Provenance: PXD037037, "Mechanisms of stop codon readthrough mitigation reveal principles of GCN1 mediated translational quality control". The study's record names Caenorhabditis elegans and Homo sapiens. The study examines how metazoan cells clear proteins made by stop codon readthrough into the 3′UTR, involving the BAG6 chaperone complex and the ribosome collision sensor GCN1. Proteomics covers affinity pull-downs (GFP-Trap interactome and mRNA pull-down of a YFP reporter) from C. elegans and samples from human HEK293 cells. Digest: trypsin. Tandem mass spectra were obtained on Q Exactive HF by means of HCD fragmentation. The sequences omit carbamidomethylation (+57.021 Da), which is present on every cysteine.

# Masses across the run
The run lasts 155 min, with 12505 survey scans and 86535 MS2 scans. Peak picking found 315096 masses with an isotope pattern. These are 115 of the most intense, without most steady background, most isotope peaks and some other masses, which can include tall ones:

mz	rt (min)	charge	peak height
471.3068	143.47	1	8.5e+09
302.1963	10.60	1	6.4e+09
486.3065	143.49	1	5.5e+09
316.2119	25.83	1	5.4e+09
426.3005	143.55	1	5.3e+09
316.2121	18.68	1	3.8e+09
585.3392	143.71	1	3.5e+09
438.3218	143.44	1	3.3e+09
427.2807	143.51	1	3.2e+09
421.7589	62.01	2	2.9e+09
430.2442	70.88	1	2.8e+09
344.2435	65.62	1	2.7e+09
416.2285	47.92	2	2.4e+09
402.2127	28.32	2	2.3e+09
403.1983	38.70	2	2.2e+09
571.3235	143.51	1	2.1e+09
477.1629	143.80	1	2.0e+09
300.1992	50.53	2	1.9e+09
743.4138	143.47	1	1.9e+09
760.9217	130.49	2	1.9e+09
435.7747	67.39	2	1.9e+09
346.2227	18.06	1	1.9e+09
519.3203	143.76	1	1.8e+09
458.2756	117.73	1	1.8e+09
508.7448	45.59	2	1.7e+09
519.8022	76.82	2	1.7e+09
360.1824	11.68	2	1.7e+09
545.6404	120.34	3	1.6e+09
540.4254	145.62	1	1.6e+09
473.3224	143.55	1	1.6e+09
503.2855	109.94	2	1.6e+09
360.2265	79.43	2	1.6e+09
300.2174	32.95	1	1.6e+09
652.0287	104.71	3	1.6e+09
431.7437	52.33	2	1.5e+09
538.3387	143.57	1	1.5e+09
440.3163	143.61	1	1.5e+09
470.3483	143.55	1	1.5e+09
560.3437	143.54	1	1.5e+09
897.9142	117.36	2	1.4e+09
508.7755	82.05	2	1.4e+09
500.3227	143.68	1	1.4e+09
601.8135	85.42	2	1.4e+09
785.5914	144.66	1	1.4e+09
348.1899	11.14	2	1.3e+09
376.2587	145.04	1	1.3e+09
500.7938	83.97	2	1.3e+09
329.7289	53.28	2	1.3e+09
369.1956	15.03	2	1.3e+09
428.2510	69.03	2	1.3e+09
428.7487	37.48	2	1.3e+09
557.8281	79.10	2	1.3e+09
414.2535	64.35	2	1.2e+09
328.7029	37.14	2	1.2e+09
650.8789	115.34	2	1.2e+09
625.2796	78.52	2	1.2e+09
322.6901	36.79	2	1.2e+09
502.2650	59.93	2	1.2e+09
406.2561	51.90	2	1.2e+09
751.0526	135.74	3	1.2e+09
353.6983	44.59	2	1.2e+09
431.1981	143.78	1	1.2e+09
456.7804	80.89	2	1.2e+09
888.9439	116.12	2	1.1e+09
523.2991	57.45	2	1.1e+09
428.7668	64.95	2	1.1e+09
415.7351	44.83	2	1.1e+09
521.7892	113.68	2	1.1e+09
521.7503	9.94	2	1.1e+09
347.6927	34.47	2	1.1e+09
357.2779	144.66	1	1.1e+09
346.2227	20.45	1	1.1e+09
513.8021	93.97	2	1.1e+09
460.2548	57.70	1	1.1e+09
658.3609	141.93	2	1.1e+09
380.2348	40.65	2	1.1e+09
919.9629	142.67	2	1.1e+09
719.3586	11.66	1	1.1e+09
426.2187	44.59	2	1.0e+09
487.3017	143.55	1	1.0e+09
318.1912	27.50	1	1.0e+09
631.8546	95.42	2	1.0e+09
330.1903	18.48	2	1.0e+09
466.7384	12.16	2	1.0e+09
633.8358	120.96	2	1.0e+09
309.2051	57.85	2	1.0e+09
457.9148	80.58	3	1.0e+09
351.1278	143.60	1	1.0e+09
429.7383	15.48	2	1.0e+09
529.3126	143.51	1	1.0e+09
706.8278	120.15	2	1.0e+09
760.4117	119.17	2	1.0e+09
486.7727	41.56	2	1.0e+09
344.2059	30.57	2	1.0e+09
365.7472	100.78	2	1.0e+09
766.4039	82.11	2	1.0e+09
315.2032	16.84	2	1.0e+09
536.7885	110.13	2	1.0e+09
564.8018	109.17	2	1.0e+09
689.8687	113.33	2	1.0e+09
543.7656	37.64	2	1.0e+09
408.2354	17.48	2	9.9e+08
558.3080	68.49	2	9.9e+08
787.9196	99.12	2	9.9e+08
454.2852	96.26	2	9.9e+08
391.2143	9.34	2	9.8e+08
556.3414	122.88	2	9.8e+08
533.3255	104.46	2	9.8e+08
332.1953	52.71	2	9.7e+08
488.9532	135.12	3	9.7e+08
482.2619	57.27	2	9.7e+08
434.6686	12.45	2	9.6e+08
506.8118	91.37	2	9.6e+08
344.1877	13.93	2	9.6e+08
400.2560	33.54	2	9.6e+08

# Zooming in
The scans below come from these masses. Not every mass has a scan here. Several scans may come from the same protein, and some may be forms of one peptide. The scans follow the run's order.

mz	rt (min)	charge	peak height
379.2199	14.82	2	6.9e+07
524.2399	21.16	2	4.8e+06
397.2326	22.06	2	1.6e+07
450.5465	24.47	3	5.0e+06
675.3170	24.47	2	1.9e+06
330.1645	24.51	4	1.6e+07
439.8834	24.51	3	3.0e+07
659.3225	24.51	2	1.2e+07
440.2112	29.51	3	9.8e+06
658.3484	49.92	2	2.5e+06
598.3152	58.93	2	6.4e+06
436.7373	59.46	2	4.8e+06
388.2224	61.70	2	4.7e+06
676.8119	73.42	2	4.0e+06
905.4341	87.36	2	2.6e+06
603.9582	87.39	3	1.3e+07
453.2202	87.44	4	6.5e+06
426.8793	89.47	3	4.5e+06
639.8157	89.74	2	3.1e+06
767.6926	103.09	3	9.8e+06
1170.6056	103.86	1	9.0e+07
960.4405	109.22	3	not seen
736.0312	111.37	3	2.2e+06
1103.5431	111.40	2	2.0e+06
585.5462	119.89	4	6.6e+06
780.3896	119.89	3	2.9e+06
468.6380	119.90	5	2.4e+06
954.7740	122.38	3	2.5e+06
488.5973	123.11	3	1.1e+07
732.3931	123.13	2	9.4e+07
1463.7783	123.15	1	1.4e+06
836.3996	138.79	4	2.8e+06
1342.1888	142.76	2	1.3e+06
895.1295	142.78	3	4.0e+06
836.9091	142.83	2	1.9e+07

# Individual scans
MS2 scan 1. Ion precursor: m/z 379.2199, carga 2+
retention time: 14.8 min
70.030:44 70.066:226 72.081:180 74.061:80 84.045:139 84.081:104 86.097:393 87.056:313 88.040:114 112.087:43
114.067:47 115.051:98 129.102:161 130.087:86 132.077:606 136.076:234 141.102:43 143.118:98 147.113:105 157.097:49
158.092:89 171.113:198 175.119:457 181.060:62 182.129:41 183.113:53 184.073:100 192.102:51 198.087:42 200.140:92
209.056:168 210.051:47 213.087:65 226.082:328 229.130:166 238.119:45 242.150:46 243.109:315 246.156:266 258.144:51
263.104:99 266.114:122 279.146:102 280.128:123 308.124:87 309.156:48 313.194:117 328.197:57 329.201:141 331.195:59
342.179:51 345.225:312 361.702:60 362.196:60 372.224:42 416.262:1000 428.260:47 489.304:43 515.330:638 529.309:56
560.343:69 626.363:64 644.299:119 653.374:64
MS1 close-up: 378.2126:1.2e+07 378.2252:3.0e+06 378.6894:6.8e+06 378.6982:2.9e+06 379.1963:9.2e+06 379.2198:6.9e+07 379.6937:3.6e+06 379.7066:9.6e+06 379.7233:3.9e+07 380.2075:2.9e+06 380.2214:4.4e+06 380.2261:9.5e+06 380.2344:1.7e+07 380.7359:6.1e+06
Annotated peaks: y4 (416.262), y5 (515.330), y1 (175.119), b2-17 (226.082), b2 (243.109), a1 (87.056), y3 (345.225), y2 (246.156), int. VA (171.113), immonium V (72.081), y2-17 (229.130), immonium Q-17 (84.045), int. VA-28 (143.118), y1-17 (158.092), y6-17 (626.363), y3-17 (328.197), b3 (342.179), int. AVA (242.150), immonium R-17 (112.087)
What it could be:
#1 NQVAVAR: 99%

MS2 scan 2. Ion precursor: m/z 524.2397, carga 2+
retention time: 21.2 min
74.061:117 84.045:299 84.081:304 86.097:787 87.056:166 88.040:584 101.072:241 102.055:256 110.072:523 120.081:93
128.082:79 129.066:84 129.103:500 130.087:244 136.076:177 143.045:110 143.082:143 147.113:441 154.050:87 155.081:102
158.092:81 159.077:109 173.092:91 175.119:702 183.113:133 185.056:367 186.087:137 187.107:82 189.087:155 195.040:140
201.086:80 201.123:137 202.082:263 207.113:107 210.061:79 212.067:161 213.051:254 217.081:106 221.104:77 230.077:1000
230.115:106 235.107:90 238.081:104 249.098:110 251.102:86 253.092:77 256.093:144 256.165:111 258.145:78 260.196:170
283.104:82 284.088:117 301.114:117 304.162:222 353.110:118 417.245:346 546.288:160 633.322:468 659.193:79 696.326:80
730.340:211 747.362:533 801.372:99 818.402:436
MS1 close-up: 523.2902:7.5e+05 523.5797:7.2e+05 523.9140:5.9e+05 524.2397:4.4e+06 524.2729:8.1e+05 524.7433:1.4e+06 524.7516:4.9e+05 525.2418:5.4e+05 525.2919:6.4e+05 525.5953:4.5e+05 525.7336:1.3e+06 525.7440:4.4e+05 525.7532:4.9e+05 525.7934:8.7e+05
Annotated peaks: b2 (230.077), immonium L/I (86.097), y1 (175.119), a1 (88.040), y6 (747.362), y5 (633.322), y7 (818.402), y3 (417.245), immonium E-18 (84.045), a2 (202.082), immonium E (102.055), b2-17 (213.051), y2 (304.162), y6-17 (730.340), immonium N (87.056), b2-18 (212.067), y4 (546.288), int. SE-28 (189.087), int. NA (186.087), b3-17 (284.088), b3 (301.114), int. SE (217.081), y7-17 (801.372), b3-18 (283.104), y1-17 (158.092)
What it could be:
#1 DNANSELER: 99%

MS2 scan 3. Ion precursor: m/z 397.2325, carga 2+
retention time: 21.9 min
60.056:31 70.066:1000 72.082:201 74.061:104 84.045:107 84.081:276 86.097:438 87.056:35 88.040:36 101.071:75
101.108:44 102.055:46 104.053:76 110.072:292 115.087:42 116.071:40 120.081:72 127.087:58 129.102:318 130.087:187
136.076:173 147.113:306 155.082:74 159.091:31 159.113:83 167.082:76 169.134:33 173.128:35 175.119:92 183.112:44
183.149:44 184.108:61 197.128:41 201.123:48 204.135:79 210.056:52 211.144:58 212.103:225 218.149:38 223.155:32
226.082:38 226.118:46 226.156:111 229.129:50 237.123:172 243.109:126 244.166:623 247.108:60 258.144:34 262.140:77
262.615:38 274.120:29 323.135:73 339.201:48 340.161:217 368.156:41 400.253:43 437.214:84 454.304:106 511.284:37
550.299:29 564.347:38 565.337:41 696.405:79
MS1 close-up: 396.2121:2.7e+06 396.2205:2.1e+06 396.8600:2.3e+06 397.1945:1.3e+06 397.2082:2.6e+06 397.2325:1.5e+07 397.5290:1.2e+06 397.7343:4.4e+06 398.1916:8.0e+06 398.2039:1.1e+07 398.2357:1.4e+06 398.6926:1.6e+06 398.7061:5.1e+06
Annotated peaks: immonium P (70.066), y2 (244.166), immonium L/I (86.097), y1-18 (129.102), y1 (147.113), immonium K-17 (84.081), b2 (212.103), b3 (340.161), y1-17 (130.087), int. NQ (243.109), y2-18 (226.156), immonium Q-17 (84.045), y4 (454.304), b4 (437.214), y6 (696.405), immonium Q (101.071), b3-17 (323.135), a2 (184.108), int. PL (211.144), int. QPL (339.201), int. QP (226.118), immonium K (101.108), int. PL-28 (183.149), y5-17 (565.337), immonium N (87.056), b5 (550.299)
What it could be:
#1 PNQPLPK: 99%

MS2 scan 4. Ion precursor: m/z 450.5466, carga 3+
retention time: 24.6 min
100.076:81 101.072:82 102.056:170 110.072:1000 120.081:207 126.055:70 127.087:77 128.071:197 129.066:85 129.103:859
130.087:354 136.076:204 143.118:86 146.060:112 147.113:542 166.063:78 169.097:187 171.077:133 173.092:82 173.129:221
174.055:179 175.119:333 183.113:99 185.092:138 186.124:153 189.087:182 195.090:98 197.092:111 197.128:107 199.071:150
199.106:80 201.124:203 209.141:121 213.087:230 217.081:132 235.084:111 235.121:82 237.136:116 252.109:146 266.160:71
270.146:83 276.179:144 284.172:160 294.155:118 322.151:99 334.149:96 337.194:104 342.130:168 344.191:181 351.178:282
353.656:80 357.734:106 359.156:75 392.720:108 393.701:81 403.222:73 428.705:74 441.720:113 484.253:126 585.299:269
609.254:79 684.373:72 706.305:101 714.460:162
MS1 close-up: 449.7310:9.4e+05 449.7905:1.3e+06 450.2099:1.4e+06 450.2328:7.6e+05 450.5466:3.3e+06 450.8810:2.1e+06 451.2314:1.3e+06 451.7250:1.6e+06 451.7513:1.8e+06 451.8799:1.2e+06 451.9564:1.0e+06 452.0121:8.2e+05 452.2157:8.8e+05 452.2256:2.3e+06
Annotated peaks: immonium H (110.072), y1-18 (129.103), y1 (147.113), y1-17 (130.087), b3 (351.178), immonium E (102.056), int. PDE (342.130), a2 (186.124), int. HVG (294.155), b2-17 (197.092), y5 (706.305), b3-17 (334.149), y5^2 (353.656), y4 (609.254), b8^2 (428.705)
What it could be:
#1 VNHVGHPDEW(diox)K: 85%
#2 other: 15%

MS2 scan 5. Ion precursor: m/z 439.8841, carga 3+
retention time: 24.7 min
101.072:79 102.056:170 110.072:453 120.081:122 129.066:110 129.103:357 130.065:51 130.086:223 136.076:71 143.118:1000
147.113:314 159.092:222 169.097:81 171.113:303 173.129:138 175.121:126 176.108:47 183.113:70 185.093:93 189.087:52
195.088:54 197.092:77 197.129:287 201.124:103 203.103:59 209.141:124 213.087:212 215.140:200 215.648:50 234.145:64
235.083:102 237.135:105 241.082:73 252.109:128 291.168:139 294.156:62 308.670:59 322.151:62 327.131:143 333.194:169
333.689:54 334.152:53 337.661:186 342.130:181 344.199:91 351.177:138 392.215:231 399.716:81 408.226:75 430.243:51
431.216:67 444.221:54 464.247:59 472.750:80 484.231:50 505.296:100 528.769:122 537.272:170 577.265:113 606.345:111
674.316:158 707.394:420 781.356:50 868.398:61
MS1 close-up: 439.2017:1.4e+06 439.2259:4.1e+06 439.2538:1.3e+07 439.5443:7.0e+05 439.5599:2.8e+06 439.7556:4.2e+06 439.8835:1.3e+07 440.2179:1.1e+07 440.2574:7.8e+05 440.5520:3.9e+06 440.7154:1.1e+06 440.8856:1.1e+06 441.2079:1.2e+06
Compared with scan 4, the neutral mass is about 31.99 Da lighter. The peaks in common include scan 4's b3 and y1. Moved by the same mass, divided by the ion's charge: scan 4's y4 to 577.265, y5 to 674.316, y5^2 to 337.661.
Annotated peaks: immonium H (110.072), y1-18 (129.103), y1 (147.113), y1-17 (130.086), immonium W (159.092), y5^2 (337.661), int. PDE (342.130), immonium E (102.056), y2 (333.194), y5 (674.316), b3 (351.177), y4 (577.265), b2-17 (197.092), int. HVGH (431.216), int. HVG (294.156), y7 (868.398), y3-18 (444.221), b3-17 (334.152), y8^2 (484.231)
What it could be:
#1 VNHVGHPDEWK: 99%
Likely interfering peptide: AVTTITGSK, 2+, precursor 439.25. Ions: b2 (171.113), y2 (234.145), y3 (291.168), y4 (392.215), y5 (505.296), y6 (606.345), y7 (707.394)

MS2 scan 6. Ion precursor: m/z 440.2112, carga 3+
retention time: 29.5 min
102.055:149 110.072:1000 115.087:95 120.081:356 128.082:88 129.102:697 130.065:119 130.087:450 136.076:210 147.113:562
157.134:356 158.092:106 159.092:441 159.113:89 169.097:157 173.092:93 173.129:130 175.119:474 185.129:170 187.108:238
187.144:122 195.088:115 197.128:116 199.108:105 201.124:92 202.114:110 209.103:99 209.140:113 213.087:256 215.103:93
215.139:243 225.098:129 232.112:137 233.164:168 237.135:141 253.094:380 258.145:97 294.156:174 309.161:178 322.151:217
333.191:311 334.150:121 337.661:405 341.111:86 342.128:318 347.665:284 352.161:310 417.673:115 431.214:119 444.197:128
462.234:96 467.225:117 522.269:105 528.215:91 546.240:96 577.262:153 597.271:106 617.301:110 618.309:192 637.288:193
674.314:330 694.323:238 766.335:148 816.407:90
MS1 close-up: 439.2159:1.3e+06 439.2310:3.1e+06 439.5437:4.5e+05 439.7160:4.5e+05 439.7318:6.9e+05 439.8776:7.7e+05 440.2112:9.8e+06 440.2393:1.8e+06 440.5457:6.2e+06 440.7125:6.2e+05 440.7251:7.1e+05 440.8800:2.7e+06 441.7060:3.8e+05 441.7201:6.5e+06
Against scan 5, the neutral mass is about 0.98 Da heavier. Recurring here: that scan's y1, y2, y4, y5 and y5^2. Shifted by that mass: that scan's b3 to 352.161.
Annotated peaks: immonium H (110.072), y1-18 (129.102), y1 (147.113), y1-17 (130.087), immonium W (159.092), y5^2 (337.661), y5 (674.314), int. PDE (342.128), y2 (333.191), b3 (352.161), a2 (187.108), int. HVG (294.156), y4 (577.262), immonium E (102.055), b3-18 (334.150), int. HVGH (431.214), y3 (462.234), b2 (215.103)
What it could be:
#1 VN(deam)HVGHPDEWK: 98%

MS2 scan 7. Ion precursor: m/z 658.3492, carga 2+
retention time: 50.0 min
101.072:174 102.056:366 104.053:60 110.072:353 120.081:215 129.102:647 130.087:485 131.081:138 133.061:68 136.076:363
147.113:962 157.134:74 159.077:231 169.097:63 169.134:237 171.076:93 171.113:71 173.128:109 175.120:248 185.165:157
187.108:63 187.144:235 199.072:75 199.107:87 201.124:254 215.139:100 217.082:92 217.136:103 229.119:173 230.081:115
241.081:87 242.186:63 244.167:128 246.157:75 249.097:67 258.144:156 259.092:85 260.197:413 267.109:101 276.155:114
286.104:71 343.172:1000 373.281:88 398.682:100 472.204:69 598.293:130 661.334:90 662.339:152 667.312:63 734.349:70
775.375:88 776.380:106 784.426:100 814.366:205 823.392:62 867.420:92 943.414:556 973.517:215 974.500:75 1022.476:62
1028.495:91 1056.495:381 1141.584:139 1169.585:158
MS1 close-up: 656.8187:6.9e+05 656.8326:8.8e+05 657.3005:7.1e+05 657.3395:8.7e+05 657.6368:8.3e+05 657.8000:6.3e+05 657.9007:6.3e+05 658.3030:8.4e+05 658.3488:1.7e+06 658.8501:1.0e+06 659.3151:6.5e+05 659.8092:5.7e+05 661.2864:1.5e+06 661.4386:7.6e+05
Annotated peaks: b3 (343.172), y1 (147.113), y1-18 (129.102), b9 (943.414), y1-17 (130.087), y2 (260.197), b10 (1056.495), immonium E (102.056), int. SA (159.077), y9 (973.517), b8 (814.366), b11 (1169.585), y11-18 (1141.584), int. SA-28 (131.081), b6 (598.293), b8-18^2 (398.682), int. SE (217.082), a10 (1028.495), y3 (373.281), int. EE-18 (241.081), int. EE (259.092), int. SE-18 (199.072), b9^2 (472.204), y2-18 (242.186), b7-18 (667.312)
What it could be:
#1 RADPSASEELLK: 99%

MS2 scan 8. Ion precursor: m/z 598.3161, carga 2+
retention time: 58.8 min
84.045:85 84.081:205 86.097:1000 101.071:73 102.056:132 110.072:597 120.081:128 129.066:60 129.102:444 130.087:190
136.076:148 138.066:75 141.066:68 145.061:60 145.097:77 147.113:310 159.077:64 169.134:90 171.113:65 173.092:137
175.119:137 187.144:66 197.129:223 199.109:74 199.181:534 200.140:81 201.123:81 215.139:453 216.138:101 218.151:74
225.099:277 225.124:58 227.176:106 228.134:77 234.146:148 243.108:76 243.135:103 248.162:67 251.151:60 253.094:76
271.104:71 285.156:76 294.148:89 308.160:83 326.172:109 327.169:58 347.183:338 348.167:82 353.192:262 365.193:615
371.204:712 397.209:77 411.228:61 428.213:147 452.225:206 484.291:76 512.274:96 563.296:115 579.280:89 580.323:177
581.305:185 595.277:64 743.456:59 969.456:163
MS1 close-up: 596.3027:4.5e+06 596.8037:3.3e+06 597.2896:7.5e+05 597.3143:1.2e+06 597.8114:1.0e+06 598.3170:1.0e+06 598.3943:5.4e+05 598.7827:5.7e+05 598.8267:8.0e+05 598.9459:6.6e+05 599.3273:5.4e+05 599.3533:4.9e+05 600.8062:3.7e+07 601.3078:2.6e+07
Annotated peaks: immonium L/I (86.097), a2 (199.181), y1-18 (129.102), y1 (147.113), immonium K-17 (84.081), y1-17 (130.087), y8 (969.456), immonium Y (136.076), immonium E (102.056), b2 (227.176), y4 (512.274), immonium E-18 (84.045), y2 (248.162), y3 (411.228)
What it could be:
#1 LIEDNVTYTK: 98%

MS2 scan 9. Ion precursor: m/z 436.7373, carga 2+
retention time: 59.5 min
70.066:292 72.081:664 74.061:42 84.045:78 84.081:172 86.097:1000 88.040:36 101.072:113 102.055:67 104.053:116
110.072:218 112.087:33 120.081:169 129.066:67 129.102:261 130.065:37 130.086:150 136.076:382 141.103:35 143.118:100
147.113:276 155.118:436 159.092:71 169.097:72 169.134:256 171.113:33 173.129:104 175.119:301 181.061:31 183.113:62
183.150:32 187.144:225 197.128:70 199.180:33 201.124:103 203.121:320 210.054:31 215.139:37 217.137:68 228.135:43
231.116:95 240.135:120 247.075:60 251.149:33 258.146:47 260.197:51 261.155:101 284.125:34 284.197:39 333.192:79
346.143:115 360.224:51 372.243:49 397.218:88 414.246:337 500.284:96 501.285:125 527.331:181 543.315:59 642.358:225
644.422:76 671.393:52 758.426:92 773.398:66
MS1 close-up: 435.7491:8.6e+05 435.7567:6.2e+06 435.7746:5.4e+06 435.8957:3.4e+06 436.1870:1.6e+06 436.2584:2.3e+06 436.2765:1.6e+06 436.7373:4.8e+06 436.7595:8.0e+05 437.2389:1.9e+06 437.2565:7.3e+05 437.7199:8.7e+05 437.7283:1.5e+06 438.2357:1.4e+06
Annotated peaks: immonium L/I (86.097), immonium V (72.081), y4 (414.246), a2 (203.121), y1 (175.119), immonium P (70.066), y6 (642.358), y5 (527.331), int. PAA (240.135), immonium M (104.053), b3 (346.143), b2 (231.116), y4-17 (397.218), int. PA (169.097), y7 (773.398), int. MD (247.075), immonium D (88.040), int. PA-28 (141.103), immonium R-17 (112.087)
What it could be:
#1 VMDIPAAR: 99%

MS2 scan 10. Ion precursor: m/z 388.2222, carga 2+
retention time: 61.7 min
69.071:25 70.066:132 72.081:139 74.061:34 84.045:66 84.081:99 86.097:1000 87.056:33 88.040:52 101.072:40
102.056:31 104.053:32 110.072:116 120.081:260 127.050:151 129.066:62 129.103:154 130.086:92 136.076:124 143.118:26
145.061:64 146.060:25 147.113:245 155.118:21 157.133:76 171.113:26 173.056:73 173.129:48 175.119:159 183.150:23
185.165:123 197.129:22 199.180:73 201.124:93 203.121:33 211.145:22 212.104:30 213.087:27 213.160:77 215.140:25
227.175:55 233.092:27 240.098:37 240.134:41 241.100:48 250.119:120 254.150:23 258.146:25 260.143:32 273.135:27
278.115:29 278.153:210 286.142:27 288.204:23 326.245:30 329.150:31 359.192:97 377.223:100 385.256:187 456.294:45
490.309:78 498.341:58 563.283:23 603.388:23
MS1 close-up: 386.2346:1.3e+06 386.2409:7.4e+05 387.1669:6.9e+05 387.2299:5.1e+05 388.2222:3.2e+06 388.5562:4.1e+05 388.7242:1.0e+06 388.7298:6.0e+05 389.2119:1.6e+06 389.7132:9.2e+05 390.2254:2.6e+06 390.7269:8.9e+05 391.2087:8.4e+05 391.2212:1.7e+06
Annotated peaks: immonium L/I (86.097), y1 (147.113), y2 (278.153), y1-18 (129.103), immonium V (72.081), y3 (377.223), immonium K-17 (84.081), y1-17 (130.086), y4 (490.309), b2 (173.056), a2 (145.061), immonium D (88.040), immonium M (104.053), y2-18 (260.143), int. IIV (326.245), b3 (286.142), a3 (258.146), y5 (603.388)
What it could be:
#1 GDIIVMK: 75%
#2 other: 25%

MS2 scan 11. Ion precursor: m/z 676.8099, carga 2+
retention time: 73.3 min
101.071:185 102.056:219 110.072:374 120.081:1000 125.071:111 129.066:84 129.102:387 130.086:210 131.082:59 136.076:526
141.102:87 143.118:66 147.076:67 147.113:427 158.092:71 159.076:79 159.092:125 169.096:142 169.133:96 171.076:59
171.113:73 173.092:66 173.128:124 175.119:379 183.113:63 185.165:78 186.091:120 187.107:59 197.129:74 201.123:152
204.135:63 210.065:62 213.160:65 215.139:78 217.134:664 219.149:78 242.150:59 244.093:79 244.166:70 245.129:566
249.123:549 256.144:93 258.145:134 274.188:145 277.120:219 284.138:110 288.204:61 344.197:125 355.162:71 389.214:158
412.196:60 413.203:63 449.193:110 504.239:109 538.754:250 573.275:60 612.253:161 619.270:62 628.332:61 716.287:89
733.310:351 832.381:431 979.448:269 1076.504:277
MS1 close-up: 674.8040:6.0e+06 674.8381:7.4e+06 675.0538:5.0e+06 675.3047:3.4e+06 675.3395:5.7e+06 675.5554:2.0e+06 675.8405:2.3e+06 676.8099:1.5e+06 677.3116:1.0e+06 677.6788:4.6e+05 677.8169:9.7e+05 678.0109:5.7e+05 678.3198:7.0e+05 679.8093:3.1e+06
Annotated peaks: immonium F (120.081), a2 (249.123), y7 (832.381), y1 (147.113), y1-18 (129.102), y6 (733.310), y9 (1076.504), y8 (979.448), y9^2 (538.754), immonium E (102.056), b2 (277.120), y1-17 (130.086), immonium Q (101.071), y3 (389.214), y2-17 (258.145), int. PFV (344.197), y4 (504.239), y6-17 (716.287), y5 (619.270)
What it could be:
#1 FEPFVNDDNQK: 99%

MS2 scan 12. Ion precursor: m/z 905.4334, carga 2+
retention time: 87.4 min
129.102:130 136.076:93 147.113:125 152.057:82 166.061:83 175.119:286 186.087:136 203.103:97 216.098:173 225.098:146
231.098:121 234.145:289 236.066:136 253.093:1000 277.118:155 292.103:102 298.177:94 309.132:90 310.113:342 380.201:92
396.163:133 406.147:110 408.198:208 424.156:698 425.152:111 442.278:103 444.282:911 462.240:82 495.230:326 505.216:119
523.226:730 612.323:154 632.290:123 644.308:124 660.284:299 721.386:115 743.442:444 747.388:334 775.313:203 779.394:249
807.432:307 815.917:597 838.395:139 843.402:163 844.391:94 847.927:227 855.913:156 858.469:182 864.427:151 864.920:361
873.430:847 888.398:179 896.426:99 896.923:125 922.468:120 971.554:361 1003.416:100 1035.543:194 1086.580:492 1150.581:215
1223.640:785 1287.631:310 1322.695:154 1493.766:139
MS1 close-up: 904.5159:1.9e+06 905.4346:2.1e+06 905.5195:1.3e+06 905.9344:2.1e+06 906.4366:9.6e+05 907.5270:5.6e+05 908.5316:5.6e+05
Annotated peaks: b2 (253.093), p-64^2 (873.430), y11-64 (1223.640), b5 (523.226), b4 (424.156), y15-64^2 (815.917), y10-64 (1086.580), y7-64 (743.442), y9-64 (971.554), b3 (310.113), y14-64^2 (747.388), a5 (495.230), y11 (1287.631), y7 (807.432), b6 (660.284), y1 (175.119), y14^2 (779.394), y15^2 (847.927), y10 (1150.581), int. HGNV (408.198), b7 (775.313), y9 (1035.543), y8-64 (858.469), b8 (888.398), a2 (225.098), y14-64 (1493.766), a4 (396.163), p-17^2 (896.923), a6 (632.290), y8 (922.468), b5-18 (505.216), b4-18 (406.147), y4-64 (442.278), b3-18 (292.103), b9 (1003.416), p-18^2 (896.426), int. HGN (309.132)
What it could be:
#1 DHGNVHDLDSLTALM(ox)R: 99%

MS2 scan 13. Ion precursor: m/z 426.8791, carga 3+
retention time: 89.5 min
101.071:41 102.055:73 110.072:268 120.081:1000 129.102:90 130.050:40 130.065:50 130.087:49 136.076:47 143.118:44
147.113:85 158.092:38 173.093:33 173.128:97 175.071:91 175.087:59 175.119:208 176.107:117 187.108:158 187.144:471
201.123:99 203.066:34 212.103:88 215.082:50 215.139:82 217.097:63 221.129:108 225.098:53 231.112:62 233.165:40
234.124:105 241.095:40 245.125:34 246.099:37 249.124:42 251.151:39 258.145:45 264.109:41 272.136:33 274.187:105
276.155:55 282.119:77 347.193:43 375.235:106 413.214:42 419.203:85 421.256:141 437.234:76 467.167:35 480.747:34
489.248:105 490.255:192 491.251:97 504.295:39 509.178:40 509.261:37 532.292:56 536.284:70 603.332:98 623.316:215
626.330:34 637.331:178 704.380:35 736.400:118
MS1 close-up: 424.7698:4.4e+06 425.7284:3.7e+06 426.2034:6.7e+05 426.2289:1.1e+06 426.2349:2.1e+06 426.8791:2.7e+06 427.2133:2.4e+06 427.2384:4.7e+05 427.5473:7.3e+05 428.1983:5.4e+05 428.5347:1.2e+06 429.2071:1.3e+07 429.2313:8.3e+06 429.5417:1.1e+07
Annotated peaks: immonium F (120.081), immonium H (110.072), y5 (623.316), y1 (175.119), y3 (421.256), y6 (736.400), y2 (274.187), a2 (234.124), int. GSH (282.119), y7^2 (437.234), y4 (536.284), int. GSH-18 (264.109), y1-17 (158.092), y9^2 (509.261), y8^2 (480.747)
What it could be:
#1 NFGSHLSDFVR: 99%

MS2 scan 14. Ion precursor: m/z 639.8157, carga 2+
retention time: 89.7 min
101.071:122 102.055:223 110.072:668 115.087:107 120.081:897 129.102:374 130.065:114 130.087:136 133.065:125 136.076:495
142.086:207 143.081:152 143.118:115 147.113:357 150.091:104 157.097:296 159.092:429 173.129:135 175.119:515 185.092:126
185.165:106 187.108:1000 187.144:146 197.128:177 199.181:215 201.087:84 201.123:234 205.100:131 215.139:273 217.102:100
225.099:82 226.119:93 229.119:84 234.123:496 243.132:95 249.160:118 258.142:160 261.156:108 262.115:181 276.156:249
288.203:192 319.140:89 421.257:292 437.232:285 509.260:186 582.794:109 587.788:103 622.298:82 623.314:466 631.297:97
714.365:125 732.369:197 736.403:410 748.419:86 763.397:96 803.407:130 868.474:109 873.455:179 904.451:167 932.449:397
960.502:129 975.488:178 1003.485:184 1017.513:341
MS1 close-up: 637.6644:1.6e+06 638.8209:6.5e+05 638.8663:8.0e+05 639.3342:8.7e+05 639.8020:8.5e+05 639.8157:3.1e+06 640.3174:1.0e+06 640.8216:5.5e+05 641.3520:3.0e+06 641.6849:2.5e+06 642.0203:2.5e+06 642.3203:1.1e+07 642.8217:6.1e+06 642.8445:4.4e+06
The same neutral mass as scan 13, at another charge and at about the same time. Shared peaks include that scan's y1, y3, y5, y6, y7^2 and y9^2.
Annotated peaks: immonium F (120.081), immonium H (110.072), y1 (175.119), a2 (234.123), y5 (623.314), y6 (736.403), y9 (1017.513), y3 (421.257), y7^2 (437.232), y9^2 (509.260), y7 (873.455), y10^2 (582.794), p-17^2 (631.297), b3 (319.140)
What it could be:
#1 NFGSHLSDFVR: 99%

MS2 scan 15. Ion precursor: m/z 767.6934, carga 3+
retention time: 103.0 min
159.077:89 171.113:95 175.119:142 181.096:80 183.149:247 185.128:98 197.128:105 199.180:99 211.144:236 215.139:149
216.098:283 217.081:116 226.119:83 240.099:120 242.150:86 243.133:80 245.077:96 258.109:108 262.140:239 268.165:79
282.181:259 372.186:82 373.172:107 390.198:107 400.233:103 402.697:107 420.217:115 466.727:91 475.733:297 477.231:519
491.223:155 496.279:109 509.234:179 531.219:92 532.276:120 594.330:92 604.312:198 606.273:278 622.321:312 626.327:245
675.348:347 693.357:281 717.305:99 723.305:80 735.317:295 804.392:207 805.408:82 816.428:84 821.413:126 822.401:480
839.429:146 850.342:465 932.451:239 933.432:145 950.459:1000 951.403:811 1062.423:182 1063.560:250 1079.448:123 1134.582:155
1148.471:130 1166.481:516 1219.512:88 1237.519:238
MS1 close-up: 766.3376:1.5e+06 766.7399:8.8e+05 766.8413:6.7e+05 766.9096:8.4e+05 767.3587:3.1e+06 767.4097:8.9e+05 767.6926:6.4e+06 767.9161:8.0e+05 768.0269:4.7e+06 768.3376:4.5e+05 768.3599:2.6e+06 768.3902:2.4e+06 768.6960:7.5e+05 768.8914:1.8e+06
Annotated peaks: none made
What it could be: unassigned

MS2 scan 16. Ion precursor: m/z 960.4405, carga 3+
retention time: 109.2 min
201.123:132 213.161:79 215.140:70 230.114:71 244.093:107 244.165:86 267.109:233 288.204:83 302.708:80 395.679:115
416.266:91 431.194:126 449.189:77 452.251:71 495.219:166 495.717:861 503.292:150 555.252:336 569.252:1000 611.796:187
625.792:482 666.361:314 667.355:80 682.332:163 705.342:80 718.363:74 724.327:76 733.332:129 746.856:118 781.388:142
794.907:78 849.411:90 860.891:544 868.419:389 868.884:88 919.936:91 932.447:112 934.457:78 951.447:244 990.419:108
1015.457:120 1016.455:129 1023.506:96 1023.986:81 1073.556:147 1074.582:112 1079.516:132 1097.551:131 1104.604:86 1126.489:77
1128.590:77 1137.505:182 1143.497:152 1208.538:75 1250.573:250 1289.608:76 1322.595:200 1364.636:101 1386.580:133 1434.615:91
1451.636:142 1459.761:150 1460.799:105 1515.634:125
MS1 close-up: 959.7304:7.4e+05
Annotated peaks: b10^2 (569.252), b9^2 (495.717), b11^2 (625.792), y7 (868.419), y5 (666.361), b11 (1250.573), y8-64 (951.447), b2 (267.109), y11-64 (1322.595), b10 (1137.505), b4 (495.219), b12^2 (682.332), y9 (1143.497), y4 (503.292), y6 (781.388), y12-64 (1451.636), y11 (1386.580), y9-64 (1079.516), y8 13C (1016.455), b6 (733.332), b8^2 (431.194), y12 (1515.634), y8 (1015.457), b13^2 (746.856), b7^2 (395.679), b16^2 (932.447), b9 (990.419), int. EN (244.093), y3 (416.266), y2 (288.204), y9-17 (1126.489)
What it could be:
#1 HELDTHGAEFLIENEQM(ox)SDYSQIR as its M+1 isotope: 99%

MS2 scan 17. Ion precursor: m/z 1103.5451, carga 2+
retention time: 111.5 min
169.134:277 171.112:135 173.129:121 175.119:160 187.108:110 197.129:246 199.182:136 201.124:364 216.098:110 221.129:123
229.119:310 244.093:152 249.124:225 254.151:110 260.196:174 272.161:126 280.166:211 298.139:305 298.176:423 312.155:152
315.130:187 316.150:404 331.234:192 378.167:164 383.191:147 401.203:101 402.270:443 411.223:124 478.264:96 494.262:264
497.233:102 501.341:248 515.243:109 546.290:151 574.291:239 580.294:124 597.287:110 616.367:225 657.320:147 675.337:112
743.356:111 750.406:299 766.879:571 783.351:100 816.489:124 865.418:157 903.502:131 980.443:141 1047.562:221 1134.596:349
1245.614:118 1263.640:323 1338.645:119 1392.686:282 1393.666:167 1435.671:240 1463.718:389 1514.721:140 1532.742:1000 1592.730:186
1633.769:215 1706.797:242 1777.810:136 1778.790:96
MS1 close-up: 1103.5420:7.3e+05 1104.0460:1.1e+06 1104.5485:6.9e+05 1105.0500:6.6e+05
Annotated peaks: y4 (402.270), b3 (316.150), y15 (1463.718), a2 (201.124), y12 (1134.596), y13 (1263.640), b2 (229.119), b3-18 (298.139), y14 (1392.686), y5 (501.341), y17 (1706.797), y6 (616.367), y11 (1047.562), y3 (331.234), int. ANE (315.130), y2 (260.196), y9 (903.502), int. SLA (272.161), y8 (816.489), b4-18 (411.223), y13-18 (1245.614), b7 (743.356), b6-17 (597.287), int. SLA-18 (254.151), int. ESLA (401.203)
What it could be:
#1 VESLANEAEESGSSTVDVAALK: 99%

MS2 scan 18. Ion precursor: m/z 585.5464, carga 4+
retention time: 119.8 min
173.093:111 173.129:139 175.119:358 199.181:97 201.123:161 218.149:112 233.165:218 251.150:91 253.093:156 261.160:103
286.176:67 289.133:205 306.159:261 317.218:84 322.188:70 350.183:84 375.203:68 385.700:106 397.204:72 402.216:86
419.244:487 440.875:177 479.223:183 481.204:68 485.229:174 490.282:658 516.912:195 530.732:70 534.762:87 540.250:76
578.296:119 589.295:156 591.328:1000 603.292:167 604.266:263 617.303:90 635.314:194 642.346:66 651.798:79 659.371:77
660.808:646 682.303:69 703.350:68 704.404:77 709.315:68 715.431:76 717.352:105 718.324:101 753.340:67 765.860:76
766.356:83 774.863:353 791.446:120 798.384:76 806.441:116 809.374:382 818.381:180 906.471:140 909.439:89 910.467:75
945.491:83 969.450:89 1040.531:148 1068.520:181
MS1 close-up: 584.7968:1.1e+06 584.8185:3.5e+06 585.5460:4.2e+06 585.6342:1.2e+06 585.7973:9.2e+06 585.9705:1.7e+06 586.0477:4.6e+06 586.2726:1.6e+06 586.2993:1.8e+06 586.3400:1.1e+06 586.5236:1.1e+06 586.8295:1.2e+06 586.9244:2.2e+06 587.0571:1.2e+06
Annotated peaks: y5 (591.328), y4 (490.282), b11^2 (660.808), y3 (419.244), b14-18^2 (809.374), y1 (175.119), b13^2 (774.863), y2 (306.159), a2 (233.165), y2-17 (289.133), b13^3 (516.912), b9 (1068.520), b14^2 (818.381), b11^3 (440.875), b8^2 (485.229), b10^2 (603.292), int. SL (201.123), int. DH (253.093), a9 (1040.531), y8 (906.471), int. SL-28 (173.129), y7 (791.446), int. TA (173.093), b12^2 (717.352), b2 (261.160), b16^3 (617.303), b8 (969.450), b9^2 (534.762), y3-17 (402.216), b13-17^2 (766.356), b11-18^2 (651.798), y6 (704.404), b13-18^2 (765.860), b6 (798.384), int. HDLD (481.204), int. LTA (286.176)
What it could be:
#1 IFERDHGNVHDLDSLTALMR: 99%

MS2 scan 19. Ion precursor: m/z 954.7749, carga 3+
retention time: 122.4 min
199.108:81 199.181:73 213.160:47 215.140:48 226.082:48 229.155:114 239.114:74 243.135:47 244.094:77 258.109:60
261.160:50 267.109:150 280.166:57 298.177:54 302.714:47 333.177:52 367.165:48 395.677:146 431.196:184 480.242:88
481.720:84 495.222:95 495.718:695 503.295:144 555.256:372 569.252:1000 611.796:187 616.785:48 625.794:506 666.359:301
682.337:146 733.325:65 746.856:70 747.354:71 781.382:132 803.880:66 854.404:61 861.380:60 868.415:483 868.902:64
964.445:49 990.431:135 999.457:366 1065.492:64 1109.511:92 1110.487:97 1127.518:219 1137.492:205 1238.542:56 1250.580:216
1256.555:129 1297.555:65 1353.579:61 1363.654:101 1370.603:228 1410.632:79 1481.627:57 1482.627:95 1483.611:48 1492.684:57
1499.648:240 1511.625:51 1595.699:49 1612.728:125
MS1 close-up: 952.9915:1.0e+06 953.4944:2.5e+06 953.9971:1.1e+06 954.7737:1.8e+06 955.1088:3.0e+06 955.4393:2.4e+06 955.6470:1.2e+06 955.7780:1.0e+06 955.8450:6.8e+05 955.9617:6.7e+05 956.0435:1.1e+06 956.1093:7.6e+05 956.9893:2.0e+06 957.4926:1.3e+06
Annotated peaks: b10^2 (569.252), b9^2 (495.718), b11^2 (625.794), y7 (868.415), y9-18^2 (555.256), y8 (999.457), y5 (666.359), y12 (1499.648), y11 (1370.603), y9 (1127.518), b11 (1250.580), b10 (1137.492), b8^2 (431.196), b2 (267.109), b7^2 (395.677), b12^2 (682.337), y4 (503.295), b9 (990.431), y6 (781.382), y10 (1256.555), y13 (1612.728), b12 (1363.654), y9-17 (1110.487), b4 (495.222), y12-17 (1482.627), y9-18 (1109.511), int. EN (244.094), a2 (239.114), b13^2 13C (747.354), b13^2 (746.856), b14^2 (803.880), b6 (733.325), y18^2 (1065.492), y11-17 (1353.579), y14-18^2 (854.404), int. EQ (258.109), b8 (861.380), y12-18 (1481.627), y10-18 (1238.542), int. FL (261.160), y13-17 (1595.699), b6^2 (367.165), int. EN-18 (226.082), b11-18^2 (616.785), int. EL-28 (215.140), int. EL (243.135)
What it could be:
#1 HELDTHGAEFLIENEQMSDYSQIR: 99%

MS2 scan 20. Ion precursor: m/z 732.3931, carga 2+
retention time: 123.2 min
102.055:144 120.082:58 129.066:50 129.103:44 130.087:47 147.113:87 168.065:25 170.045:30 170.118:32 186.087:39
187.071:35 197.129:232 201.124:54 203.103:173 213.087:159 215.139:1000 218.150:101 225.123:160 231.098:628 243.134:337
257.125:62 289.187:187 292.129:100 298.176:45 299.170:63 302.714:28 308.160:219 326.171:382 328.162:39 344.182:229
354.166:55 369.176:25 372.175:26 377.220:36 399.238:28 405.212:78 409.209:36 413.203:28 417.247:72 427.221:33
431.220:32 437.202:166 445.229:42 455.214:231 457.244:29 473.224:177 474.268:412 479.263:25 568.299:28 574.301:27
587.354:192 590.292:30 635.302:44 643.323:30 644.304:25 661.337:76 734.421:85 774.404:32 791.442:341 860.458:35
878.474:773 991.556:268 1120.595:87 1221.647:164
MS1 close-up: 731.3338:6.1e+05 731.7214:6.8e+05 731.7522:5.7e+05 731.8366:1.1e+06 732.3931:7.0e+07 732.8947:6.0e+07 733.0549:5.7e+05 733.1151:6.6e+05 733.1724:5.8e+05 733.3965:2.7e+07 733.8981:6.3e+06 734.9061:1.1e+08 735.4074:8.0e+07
Annotated peaks: a2 (215.139), y9 (878.474), int. TE (231.098), y5 (474.268), b3-18 (326.171), y8 (791.442), b2 (243.134), y10 (991.556), b4-18 (455.214), b3 (344.182), y6 (587.354), y3 (289.187), b4 (473.224), int. TE-28 (203.103), y12 (1221.647), b2-18 (225.123), int. TE-18 (213.087), a1 (102.055), y2 (218.150), int. SGF (292.129), y1 (147.113), y11 (1120.595), y7 (734.421), int. ISGF (405.212), y4 (417.247), int. IGQ (299.170), int. GQA (257.125), immonium F (120.082), y2-17 (201.124), y1-17 (130.087), y1-18 (129.103), a4 (445.229), int. GQ (186.087), int. GQAA (328.162), y9-18 (860.458), y5-17 (457.244), y4-18 (399.238), b5-18 (568.299)
What it could be:
#1 EITEISGFIGQAAK: 99%

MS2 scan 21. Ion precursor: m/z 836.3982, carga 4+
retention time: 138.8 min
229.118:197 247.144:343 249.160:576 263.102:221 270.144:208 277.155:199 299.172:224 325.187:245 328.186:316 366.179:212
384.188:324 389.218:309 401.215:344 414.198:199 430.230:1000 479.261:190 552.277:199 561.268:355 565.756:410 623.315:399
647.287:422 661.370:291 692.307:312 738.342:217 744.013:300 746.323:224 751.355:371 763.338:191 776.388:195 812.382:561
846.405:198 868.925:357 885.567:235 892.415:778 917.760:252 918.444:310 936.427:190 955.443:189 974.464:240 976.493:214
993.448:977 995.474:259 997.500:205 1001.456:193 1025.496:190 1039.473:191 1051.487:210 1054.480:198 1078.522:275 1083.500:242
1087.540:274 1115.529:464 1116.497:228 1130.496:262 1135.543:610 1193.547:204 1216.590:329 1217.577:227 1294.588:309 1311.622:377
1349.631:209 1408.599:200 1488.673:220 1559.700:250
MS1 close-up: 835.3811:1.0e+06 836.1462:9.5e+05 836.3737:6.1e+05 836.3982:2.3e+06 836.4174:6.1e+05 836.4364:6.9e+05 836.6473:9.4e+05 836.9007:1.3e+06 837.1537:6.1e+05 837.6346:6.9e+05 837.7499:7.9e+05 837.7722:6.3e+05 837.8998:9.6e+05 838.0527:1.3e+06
Annotated peaks: y8 (993.448), b15^2 (812.382), y10^2 (647.287), y9^2 (565.756), b16^2 (868.925), y3 (401.215), y3-17 (384.188), b17^2 (918.444), y5 (661.370), y9 (1130.496), y24^3 (917.760), int. LDH (366.179), y11 (1408.599), y6 (776.388), y18^2 (1039.473), b4 (479.261), b19^2 (1025.496), y7 (936.427), y25^3 (955.443)
What it could be:
#1 LLDHISDRLDSDEGGIVVDYHGCDLFPER: 99%

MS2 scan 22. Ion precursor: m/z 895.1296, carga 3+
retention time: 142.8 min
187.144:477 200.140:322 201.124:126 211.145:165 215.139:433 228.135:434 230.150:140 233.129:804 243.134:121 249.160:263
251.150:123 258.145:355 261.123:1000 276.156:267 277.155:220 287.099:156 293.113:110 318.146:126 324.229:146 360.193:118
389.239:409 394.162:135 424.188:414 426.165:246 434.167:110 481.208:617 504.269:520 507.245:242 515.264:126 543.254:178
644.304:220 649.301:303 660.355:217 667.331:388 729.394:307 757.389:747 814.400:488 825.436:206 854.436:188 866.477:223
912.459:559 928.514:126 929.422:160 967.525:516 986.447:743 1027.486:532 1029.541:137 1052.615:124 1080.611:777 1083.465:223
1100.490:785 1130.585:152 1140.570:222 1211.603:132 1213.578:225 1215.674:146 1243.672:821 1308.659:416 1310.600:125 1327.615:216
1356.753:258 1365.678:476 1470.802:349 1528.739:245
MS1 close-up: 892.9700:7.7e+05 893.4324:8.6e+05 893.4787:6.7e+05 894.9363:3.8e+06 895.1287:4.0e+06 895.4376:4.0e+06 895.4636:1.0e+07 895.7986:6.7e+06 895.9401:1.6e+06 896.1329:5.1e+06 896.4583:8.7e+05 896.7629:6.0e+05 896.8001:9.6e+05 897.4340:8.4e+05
Annotated peaks: b10 (1243.672), y9 (1100.490), b9 (1080.611), b6 (757.389), y8 (986.447), y4 (504.269), b8 (967.525), y6 (814.400), a2 (187.144), int. LN (228.135), b2 (215.139), y3 (389.239), y5 (667.331), y2-18 (258.145), b12 (1470.802), int. LN-28 (200.140), a6 (729.394), y2 (276.156), int. LY-28 (249.160), b11 (1356.753), int. DFY (426.165), b4 (507.245), y10 (1213.578), y9-17 (1083.465), int. LY (277.155), y11 (1327.615), b7 (854.436), int. YELH (543.254), int. PI (211.145), y7 (929.422), int. NGD (287.099), int. PIL (324.229), a10 (1215.674), int. TYE (394.162), y11-17 (1310.600), a9 (1052.615), int. LH (251.150), int. EL (243.134), b3-18 (360.193), int. NGDF (434.167), int. YE (293.113)
What it could be:
#1 ITYELHPILYLNLNGDFYDLEK: 99%

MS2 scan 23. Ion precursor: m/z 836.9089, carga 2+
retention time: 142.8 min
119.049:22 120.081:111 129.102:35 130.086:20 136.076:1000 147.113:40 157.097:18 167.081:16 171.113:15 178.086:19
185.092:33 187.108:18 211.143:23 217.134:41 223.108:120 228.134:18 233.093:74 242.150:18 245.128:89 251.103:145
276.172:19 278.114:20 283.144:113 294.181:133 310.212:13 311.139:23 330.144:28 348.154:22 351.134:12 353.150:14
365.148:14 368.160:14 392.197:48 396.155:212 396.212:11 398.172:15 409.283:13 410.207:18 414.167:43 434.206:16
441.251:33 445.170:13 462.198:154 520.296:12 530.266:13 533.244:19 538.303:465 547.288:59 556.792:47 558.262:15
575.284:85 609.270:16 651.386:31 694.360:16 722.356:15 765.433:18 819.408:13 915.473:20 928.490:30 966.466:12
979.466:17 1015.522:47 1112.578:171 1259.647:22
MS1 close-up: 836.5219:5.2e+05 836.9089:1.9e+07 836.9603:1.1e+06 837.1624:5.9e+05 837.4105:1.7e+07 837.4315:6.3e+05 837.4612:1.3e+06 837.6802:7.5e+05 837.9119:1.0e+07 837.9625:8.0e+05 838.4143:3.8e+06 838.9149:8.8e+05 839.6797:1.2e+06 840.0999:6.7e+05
Annotated peaks: immonium Y (136.076), y4 (538.303), b3-18 (396.155), y9 (1112.578), int. PSYN (462.198), b2 (251.103), y2 (294.181), a2 (223.108), int. YF-28 (283.144), immonium F (120.081), int. FP (245.128), int. PSYNI (575.284), b2-18 (233.093), int. PFF (392.197), y9^2 (556.792), y8 (1015.522), b3 (414.167), int. FP-28 (217.134), y1 (147.113), y1-18 (129.102), y3 (441.251), int. PS (185.092), y5 (651.386), y7 (928.490), int. PSY-18 (330.144), int. YF (311.139), int. IP (211.143), int. PSY (348.154), y10 (1259.647), y1-17 (130.086), int. YN (278.114), y2-18 (276.172), int. NI (228.134), int. PS-28 (157.097), y6 (765.433), int. PS-18 (167.081), int. SYF (398.172), int. SYN (365.148), y4-18 (520.296)
What it could be:
#1 YSYFPSYNIPFFK: 99%

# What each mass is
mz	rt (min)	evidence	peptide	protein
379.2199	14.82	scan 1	NQVAVAR	F09B12.3
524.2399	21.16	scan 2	DNANSELER	tac-1
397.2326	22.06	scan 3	PNQPLPK	F09B12.3
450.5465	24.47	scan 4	VNHVGHPDEW(diox)K	F09B12.3
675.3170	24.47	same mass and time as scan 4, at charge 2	VNHVGHPDEW(diox)K	F09B12.3
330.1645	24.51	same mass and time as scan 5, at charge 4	VNHVGHPDEWK	F09B12.3
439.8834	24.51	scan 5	VNHVGHPDEWK	F09B12.3
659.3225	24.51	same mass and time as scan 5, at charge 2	VNHVGHPDEWK	F09B12.3
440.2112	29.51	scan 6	VN(deam)HVGHPDEWK	F09B12.3
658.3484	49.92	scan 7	RADPSASEELLK	ebp-2
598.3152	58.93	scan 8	LIEDNVTYTK	tank-1
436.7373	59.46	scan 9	VMDIPAAR	mcat-1
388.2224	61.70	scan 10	GDIIVMK (uncertain)	tac-1, if the peptide is right
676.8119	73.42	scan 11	FEPFVNDDNQK	tank-1
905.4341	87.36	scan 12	DHGNVHDLDSLTALM(ox)R	F09B12.3
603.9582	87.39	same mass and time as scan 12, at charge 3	DHGNVHDLDSLTALM(ox)R	F09B12.3
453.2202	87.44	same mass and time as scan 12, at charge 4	DHGNVHDLDSLTALM(ox)R	F09B12.3
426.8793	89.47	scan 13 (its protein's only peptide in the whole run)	NFGSHLSDFVR	tsp-9 (rests on one peptide)
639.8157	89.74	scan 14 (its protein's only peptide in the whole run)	NFGSHLSDFVR	tsp-9 (rests on one peptide)
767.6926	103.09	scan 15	unknown	-
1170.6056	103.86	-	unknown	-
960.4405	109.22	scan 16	HELDTHGAEFLIENEQM(ox)SDYSQIR as its M+1 isotope	F52C9.3
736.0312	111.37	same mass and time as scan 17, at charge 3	VESLANEAEESGSSTVDVAALK	ebp-2
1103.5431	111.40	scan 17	VESLANEAEESGSSTVDVAALK	ebp-2
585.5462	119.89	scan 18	IFERDHGNVHDLDSLTALMR	F09B12.3
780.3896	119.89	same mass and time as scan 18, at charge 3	IFERDHGNVHDLDSLTALMR	F09B12.3
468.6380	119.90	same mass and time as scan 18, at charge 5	IFERDHGNVHDLDSLTALMR	F09B12.3
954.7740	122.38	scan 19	HELDTHGAEFLIENEQMSDYSQIR	F52C9.3
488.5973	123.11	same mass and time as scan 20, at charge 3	EITEISGFIGQAAK	F09B12.3
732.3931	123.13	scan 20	EITEISGFIGQAAK	F09B12.3
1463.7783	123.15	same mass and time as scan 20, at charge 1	EITEISGFIGQAAK	F09B12.3
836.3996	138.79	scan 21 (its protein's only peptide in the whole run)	LLDHISDRLDSDEGGIVVDYHGCDLFPER	E02H1.6 (rests on one peptide)
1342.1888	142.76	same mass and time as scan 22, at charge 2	ITYELHPILYLNLNGDFYDLEK	F09B12.3
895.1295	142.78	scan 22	ITYELHPILYLNLNGDFYDLEK	F09B12.3
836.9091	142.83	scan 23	YSYFPSYNIPFFK	F09B12.3

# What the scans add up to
- Scans 1, 3, 4, 5, 6, 12, 18, 20, 22 and 23: 8 peptides of Putative phospholipase B-like 2 (F09B12.3, O62146). These scans cover residues 79-85, 200-221, 376-382, 408-434, 449-468 and 558-568 of its 582 residues.
- Scans 7 and 17: 2 peptides of Calponin homology domain-containing protein (ebp-2, Q9XXA2). These scans cover residues 198-209 and 243-264 of its 299 residues.
- Scans 8 and 11: 2 peptides of Poly [ADP-ribose] polymerase tankyrase (tank-1, Q9TXQ1). These scans cover residues 261-270 and 2109-2119 of its 2276 residues.